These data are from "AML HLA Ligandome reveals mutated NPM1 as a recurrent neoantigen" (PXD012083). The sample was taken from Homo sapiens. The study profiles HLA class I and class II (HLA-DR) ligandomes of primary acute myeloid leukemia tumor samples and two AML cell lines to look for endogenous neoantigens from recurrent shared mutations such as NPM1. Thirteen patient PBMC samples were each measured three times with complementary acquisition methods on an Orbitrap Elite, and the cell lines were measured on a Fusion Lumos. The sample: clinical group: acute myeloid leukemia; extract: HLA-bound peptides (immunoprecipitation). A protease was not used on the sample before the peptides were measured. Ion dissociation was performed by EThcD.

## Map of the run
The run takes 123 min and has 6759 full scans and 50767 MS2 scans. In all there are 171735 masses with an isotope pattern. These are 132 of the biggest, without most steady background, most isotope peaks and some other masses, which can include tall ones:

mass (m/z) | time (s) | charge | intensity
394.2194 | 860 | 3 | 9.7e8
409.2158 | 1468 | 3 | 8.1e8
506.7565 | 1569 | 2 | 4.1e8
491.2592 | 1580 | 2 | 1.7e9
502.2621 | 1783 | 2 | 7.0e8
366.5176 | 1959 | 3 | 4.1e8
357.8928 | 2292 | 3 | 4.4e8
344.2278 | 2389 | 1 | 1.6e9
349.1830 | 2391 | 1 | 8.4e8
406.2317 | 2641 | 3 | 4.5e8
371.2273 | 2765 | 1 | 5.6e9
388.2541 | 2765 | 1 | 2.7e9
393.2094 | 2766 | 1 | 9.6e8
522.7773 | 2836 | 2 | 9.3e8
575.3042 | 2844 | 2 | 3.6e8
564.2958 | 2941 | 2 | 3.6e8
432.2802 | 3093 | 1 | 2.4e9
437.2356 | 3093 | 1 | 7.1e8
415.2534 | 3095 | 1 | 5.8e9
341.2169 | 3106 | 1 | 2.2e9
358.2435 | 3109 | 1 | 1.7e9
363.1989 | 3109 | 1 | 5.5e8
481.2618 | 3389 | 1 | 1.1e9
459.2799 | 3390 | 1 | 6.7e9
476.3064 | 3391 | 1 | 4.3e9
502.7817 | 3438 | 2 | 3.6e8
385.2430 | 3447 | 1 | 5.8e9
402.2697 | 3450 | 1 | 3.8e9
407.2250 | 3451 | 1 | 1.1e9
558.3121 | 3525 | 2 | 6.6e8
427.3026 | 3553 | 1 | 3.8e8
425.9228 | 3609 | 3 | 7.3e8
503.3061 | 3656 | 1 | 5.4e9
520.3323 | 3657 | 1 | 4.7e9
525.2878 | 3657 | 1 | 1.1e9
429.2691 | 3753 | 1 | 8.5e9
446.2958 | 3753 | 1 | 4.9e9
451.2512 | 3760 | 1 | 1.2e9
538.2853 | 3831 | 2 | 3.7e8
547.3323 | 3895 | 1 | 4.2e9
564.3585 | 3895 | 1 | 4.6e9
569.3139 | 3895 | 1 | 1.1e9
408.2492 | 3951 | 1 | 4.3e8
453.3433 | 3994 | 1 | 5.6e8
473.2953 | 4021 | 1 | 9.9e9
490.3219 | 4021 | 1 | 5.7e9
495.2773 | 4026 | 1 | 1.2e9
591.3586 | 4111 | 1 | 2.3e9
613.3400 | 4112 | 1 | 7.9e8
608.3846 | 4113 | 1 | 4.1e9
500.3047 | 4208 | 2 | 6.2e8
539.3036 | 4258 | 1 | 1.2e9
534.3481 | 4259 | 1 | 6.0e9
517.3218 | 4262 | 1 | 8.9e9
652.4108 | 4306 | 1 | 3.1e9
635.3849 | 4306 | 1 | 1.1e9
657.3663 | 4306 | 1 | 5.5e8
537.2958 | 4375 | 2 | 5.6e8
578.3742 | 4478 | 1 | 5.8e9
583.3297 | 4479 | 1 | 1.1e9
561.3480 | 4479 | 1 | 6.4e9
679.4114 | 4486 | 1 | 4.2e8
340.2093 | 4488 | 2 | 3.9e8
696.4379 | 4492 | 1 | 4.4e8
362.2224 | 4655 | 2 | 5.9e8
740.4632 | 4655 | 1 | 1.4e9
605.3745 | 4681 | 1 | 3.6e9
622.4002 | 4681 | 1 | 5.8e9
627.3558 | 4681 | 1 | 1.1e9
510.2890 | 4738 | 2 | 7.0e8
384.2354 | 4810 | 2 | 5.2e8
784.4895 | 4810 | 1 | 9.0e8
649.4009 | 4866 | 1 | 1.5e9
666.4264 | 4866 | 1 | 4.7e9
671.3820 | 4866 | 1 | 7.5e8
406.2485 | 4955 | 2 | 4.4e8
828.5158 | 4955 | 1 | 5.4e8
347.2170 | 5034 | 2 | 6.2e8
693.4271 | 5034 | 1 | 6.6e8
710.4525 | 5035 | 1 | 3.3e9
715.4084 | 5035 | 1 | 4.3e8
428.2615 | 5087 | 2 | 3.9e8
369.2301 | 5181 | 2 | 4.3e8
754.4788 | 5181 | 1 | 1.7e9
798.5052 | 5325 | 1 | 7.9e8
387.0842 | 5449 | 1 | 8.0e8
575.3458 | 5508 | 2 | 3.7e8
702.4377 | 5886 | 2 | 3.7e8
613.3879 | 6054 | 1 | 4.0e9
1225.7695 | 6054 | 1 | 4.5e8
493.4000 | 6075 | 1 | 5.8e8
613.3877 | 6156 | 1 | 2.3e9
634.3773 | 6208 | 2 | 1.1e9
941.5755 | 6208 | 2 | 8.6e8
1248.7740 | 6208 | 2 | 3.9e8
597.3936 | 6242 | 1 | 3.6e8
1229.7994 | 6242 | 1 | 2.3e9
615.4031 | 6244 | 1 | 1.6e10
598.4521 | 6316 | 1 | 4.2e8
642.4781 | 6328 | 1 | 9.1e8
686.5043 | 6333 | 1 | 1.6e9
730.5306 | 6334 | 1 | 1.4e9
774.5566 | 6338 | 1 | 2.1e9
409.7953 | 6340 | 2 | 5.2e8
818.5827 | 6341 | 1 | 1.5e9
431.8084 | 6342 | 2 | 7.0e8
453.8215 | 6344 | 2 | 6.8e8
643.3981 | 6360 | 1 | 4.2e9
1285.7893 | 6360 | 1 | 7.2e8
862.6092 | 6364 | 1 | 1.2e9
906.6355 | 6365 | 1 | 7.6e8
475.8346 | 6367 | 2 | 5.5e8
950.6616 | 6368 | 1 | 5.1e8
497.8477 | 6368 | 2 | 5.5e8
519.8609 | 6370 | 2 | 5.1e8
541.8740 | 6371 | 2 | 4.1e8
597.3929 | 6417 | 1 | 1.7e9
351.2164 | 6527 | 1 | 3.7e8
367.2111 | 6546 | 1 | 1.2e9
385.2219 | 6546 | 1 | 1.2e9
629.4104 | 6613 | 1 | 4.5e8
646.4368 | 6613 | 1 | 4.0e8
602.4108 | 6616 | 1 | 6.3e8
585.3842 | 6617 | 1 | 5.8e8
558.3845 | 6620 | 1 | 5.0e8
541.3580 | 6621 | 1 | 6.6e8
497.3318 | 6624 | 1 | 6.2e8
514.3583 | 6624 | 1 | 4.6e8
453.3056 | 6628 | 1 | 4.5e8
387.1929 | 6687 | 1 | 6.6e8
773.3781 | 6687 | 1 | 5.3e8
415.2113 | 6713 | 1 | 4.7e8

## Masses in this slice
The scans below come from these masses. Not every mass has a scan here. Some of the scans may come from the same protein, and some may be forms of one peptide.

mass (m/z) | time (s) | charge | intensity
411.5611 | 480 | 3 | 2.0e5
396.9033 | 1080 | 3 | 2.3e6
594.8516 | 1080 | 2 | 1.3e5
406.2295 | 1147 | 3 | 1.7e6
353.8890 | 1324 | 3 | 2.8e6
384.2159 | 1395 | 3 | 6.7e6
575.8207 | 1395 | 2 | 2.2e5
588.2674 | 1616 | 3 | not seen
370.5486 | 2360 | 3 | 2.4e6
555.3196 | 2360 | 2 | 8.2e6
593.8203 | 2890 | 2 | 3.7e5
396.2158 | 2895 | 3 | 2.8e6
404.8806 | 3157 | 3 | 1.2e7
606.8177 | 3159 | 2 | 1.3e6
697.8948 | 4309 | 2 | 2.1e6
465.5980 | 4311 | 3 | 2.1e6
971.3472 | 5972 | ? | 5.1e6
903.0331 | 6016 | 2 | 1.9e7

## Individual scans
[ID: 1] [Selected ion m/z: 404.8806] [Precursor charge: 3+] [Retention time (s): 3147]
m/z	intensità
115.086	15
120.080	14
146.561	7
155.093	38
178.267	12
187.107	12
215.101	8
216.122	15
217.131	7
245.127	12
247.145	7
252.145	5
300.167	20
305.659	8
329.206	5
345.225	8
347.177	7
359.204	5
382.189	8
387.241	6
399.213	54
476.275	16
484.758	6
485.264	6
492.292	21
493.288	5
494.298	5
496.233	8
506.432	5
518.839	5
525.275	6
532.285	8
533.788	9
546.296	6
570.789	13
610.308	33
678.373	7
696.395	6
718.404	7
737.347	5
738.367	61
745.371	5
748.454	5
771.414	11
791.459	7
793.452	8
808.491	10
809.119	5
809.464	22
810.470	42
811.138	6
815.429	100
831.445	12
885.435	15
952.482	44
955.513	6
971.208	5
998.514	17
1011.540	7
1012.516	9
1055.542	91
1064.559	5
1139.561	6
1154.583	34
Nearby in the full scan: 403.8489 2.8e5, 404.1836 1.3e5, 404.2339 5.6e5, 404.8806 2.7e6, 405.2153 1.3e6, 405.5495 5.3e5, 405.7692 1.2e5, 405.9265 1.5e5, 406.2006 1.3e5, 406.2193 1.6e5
Possible peptides:
- FPHNPQFIGR 0.99
Fragment matches: z7 815.429; c9 1055.542; c6 738.367; c3 399.213; z8 952.482; c5 610.308; y4 492.292; c8 998.514; z4 476.275; z2 216.122; c7 885.435; imm. F 120.080; y7 831.445; b2 245.127; y3 345.225; b3 382.189; c5++ 305.659; b4 496.233; a2 217.131; y8++ iso1 485.264; y8++ 484.758; z9++ 525.275; y6++ 359.204; z3 329.206

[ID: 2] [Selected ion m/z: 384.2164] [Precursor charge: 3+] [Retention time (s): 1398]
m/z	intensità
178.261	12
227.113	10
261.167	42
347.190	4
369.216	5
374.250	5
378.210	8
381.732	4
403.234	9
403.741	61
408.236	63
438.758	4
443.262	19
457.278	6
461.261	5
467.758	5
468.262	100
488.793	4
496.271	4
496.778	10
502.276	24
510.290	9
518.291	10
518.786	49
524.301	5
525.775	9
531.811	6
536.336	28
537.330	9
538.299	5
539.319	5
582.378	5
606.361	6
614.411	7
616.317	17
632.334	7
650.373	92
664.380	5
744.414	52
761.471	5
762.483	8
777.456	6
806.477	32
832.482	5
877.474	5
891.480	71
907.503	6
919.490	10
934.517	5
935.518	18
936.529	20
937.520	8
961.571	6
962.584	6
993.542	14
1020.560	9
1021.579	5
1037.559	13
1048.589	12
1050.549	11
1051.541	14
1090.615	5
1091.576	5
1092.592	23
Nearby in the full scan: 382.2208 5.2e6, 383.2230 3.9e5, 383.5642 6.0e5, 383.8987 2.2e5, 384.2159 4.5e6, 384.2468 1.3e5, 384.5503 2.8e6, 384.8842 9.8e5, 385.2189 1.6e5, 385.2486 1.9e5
Possible peptides:
- SRFKNRETI 0.99
Fragment matches: c7++ 468.262; c5 650.373; z7 891.480; c3 408.236; c6++ 403.741; z6 744.414; c8++ 518.786; c2 261.167; c6 806.477; c4 536.336; z4 502.276; c7 iso1 936.529; c7 935.518; z5 616.317; z8+H 1048.589; b2-NH3 227.113; y4 518.291; precursor-H2O+++ 378.210; y5 632.334; y7 907.503

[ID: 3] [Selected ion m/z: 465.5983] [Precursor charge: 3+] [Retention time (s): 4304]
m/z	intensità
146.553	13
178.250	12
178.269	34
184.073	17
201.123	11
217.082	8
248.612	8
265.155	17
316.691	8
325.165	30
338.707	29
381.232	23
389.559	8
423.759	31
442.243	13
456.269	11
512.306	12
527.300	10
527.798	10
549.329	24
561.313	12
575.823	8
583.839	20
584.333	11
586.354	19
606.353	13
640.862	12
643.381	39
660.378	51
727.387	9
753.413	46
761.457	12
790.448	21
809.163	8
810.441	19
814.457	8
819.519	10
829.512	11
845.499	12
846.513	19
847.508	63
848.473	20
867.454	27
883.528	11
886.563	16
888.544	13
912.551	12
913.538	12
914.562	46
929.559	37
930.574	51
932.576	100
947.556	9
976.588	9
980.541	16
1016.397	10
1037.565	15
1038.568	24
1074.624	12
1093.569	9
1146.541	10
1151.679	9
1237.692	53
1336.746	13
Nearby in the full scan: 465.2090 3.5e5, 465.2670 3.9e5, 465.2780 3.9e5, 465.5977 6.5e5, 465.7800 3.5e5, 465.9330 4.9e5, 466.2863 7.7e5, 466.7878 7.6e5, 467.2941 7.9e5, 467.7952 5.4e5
Possible peptides:
- EVIGIGGFGKVYR 0.99
Fragment matches: c12 1237.692; z6 753.413; c7 643.381; z8 867.454; z10+H 1038.568; z4 549.329; c8 790.448; y11++ 583.839; c6 586.354; z7 810.441; z9 980.541; z10 1037.565; z5 606.353; y8++ 442.243; b5 512.306; c11 1074.624; a2 201.123; y10++ iso1 527.798; y10++ 527.300; z11++ 575.823; y11+++ 389.559

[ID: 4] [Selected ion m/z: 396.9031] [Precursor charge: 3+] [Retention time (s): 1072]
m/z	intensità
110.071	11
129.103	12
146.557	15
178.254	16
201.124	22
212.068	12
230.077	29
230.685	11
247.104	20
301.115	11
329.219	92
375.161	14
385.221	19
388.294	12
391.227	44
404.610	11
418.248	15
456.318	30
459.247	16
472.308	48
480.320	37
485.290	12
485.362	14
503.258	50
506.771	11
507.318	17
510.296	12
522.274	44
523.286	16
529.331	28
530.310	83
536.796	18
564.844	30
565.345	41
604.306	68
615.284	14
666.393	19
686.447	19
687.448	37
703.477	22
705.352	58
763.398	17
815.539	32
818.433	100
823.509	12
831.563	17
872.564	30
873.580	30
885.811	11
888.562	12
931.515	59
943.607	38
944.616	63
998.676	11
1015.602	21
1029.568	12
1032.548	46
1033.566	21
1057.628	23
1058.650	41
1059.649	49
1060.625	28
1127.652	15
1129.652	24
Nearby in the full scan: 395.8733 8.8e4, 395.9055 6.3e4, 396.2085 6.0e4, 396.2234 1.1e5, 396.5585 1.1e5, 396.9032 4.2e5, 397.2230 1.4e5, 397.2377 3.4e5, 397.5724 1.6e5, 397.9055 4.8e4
Possible peptides:
- DNAGKTTILKK 0.99
Fragment matches: c8 818.433; c10++ 530.310; c6 604.306; z9+H 944.616; c9 931.515; c7 705.352; c5 503.258; z10+H iso1 1059.649; z9++ 472.308; precursor-NH3+++ 391.227; z10+H 1058.650; z9 943.607; z6 687.448; y9++ 480.320; z7 815.539; int. TILK 456.318; z8 872.564; z8+H 873.580; b2 230.077; z10++ 529.331; z10 1057.628; y6 703.477; c2 247.104; y6-NH3 686.447; y7 831.563; z4 485.362; c4 375.161; y3 388.294; y1-H2O 129.103; b2-H2O 212.068; b3 301.115

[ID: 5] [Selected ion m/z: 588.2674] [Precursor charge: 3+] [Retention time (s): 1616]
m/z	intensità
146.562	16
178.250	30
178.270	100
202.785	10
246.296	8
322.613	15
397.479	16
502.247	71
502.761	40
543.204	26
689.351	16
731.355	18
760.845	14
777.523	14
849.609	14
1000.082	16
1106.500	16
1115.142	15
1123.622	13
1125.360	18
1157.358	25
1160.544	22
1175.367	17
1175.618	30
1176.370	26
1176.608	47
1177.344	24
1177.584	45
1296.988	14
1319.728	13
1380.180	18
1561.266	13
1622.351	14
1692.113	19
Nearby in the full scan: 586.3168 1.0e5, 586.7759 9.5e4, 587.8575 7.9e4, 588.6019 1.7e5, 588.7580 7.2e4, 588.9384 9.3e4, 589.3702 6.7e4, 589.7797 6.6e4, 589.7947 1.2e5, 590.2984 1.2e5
Possible peptides: unassigned

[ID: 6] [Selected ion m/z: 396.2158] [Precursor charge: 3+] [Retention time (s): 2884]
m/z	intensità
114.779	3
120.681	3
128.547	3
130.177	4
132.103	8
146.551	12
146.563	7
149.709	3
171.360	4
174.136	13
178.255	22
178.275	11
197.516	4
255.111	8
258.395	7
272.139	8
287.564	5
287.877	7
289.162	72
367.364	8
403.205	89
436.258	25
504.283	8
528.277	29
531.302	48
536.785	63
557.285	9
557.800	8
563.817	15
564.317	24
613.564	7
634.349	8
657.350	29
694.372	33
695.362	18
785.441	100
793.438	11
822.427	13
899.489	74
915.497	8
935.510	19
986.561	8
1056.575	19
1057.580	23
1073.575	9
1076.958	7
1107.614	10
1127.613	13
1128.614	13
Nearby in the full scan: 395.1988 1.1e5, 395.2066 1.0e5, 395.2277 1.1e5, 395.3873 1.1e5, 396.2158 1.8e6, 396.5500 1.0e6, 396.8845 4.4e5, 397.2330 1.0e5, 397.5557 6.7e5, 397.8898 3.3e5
Possible peptides:
- DRNKYQIHI 0.99
Fragment matches: z6 785.441; c3 403.205; z7 899.489; c2 289.162; c8++ 536.785; c4 531.302; c5 694.372; z5 657.350; b8++ 528.277; c7 935.510; c6 822.427; y7 915.497; b2-NH3 255.111; b2 272.139; y1 132.103

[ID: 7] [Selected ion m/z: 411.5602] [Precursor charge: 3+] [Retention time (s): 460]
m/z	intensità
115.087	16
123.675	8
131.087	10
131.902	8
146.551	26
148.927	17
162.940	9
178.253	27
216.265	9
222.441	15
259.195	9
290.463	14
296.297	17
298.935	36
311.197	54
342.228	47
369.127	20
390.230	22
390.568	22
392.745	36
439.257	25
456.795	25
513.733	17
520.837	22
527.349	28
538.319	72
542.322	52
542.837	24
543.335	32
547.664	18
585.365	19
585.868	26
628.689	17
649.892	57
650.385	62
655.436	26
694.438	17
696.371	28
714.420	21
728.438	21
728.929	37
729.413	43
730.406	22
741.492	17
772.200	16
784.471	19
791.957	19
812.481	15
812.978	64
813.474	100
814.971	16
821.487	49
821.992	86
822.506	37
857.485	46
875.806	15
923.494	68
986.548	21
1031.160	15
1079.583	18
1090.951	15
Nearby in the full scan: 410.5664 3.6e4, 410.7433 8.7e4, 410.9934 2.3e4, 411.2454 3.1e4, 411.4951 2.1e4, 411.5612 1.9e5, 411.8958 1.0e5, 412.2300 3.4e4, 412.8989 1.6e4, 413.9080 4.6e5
Possible peptides:
- HRQVRKYVM(ox) 0.98
Fragment matches: c4 538.319; z7 923.494; c2 311.197; c6 822.506; c8++ iso1 543.335; z5 696.371; c3 439.257; c8++ 542.837; precursor-CH4SO+++ iso1 390.568; precursor-CH4SO+++ 390.230; z8 1079.583; c5 694.438

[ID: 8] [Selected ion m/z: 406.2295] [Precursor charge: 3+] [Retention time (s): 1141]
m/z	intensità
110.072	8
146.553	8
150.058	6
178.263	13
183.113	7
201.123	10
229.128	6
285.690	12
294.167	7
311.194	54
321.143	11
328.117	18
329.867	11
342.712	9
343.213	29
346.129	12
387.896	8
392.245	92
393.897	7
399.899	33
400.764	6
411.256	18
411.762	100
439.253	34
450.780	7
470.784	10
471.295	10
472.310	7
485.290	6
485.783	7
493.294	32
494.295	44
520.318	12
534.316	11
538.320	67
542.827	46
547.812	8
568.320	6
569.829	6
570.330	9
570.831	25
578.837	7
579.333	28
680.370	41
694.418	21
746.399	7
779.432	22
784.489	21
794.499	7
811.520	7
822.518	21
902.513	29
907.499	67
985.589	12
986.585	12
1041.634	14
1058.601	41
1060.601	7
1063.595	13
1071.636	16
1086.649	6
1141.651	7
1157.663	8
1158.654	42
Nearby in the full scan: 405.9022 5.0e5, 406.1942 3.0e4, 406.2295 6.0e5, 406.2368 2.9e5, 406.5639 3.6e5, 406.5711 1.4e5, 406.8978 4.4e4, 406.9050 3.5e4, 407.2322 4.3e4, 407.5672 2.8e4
Against scan 7, the neutral mass is about 15.99 Da lighter. Recurring here: that scan's c2, c3, c4, c6 and c8++. Shifted by that mass: scan 7's z5 to 680.370, z7 to 907.499, z8 to 1063.595.
Possible peptides:
- HRQVRKYVM 0.99
Fragment matches: c6++ 411.762; c4 538.320; z7 907.499; c2 311.194; c8++ 542.827; z5 680.370; c3 439.253; c7++ 493.294; z6 779.432; c5 694.418; c6 822.518; z8 1063.595; c7 iso1 986.585; c7 985.589; b8++ 534.316; imm. H 110.072; b2 294.167; y1 150.058

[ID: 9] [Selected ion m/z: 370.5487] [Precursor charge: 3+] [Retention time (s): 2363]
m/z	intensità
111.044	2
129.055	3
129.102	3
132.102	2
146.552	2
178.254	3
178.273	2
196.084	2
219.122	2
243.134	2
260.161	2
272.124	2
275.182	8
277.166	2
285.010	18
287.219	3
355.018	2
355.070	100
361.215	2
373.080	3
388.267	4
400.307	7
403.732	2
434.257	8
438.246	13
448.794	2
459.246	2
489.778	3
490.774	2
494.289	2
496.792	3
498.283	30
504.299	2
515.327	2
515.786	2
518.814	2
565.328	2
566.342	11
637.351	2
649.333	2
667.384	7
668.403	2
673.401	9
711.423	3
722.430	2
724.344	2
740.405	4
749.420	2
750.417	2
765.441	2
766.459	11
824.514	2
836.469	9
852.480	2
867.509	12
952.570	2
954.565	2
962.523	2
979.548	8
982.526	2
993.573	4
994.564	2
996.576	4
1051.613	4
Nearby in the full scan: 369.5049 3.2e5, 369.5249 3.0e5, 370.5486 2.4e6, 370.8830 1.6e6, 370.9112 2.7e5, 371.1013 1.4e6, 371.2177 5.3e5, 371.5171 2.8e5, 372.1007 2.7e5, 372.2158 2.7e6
Possible peptides:
- TRYKTVTQL 0.99
Fragment matches: c8++ 498.283; c3 438.246; c7 867.509; c4 566.342; c6 766.459; z6 673.401; z7 836.469; c7++ 434.257; c2 275.182; c5 667.384; z8+H 993.573; b8++ 489.778; z8++ 496.792; c8-H 994.564; y7 852.480; y2-NH3 243.134; y2 260.161; y3 361.215; y1 132.102; b6 749.420

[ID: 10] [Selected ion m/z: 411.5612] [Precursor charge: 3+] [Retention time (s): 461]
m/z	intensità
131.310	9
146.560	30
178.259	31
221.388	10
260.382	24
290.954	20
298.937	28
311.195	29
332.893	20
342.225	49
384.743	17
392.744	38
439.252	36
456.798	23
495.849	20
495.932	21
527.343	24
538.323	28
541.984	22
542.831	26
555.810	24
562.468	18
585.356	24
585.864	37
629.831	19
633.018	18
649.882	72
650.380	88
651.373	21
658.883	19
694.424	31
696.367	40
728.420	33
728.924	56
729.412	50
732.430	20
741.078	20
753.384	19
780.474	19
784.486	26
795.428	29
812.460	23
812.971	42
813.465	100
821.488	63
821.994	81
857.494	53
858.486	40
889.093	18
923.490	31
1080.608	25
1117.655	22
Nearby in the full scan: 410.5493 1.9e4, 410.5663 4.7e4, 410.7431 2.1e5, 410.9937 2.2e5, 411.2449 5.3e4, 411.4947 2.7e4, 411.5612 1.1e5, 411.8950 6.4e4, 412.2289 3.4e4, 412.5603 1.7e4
Same precursor as scan 7 and at about the same time. Recurring here: scan 7's c2, c3, c4, c5, c8++, z5 and z7.
Possible peptides:
- HRQVRKYVM(ox) 0.90
Fragment matches: z5 696.367; c3 439.252; z7 923.490; c5 694.424; z6 795.428; c2 311.195; c4 538.323; c8++ 542.831; z8+H 1080.608

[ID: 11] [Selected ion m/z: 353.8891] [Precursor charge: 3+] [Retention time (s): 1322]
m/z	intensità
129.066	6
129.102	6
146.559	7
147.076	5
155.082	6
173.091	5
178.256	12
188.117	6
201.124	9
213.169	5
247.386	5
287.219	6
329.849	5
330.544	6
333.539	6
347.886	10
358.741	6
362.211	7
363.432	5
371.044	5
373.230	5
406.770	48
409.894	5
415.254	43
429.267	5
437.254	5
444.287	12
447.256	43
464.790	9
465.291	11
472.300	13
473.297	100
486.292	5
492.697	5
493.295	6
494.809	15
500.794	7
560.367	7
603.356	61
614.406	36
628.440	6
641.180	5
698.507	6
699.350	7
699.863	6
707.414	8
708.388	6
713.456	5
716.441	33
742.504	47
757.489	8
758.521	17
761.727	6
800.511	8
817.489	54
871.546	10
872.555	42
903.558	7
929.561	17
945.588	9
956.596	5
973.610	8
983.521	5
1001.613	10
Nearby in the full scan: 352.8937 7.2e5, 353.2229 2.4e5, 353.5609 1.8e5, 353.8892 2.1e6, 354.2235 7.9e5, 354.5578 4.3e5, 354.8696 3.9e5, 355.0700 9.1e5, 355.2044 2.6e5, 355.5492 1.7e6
Possible peptides:
- ATEKRLTKL 0.99
Fragment matches: c8++ 473.297; c5 603.356; c7 817.489; z6 742.504; c4 447.256; z7+H 872.555; z5 614.406; c6 716.441; y6 758.521; y8++ 494.809; y7++ 444.287; precursor-H2O+++ 347.886; z7 871.546; c8 945.588; b2-H2O 155.082; b2 173.091; y8-NH3++ 486.292

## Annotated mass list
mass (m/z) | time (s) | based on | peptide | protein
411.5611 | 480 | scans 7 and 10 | HRQVRKYVM(ox) | METAP2
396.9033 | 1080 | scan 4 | DNAGKTTILKK | ARL2
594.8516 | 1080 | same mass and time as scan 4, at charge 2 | DNAGKTTILKK | ARL2
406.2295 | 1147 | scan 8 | HRQVRKYVM | METAP2
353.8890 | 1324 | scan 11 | ATEKRLTKL | MS4A6A
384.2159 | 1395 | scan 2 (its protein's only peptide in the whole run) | SRFKNRETI | POLR2D (rests on one peptide)
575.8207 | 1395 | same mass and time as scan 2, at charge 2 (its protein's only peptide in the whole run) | SRFKNRETI | POLR2D (rests on one peptide)
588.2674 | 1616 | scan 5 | unassigned | -
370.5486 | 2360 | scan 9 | TRYKTVTQL | EMILIN2
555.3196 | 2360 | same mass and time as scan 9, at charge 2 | TRYKTVTQL | EMILIN2
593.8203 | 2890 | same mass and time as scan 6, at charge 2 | DRNKYQIHI | PSMC2
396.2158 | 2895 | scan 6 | DRNKYQIHI | PSMC2
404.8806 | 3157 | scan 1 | FPHNPQFIGR | RPF1
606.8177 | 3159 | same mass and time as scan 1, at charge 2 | FPHNPQFIGR | RPF1
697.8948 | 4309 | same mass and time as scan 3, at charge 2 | EVIGIGGFGKVYR | MAP3K11
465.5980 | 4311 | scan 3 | EVIGIGGFGKVYR | MAP3K11
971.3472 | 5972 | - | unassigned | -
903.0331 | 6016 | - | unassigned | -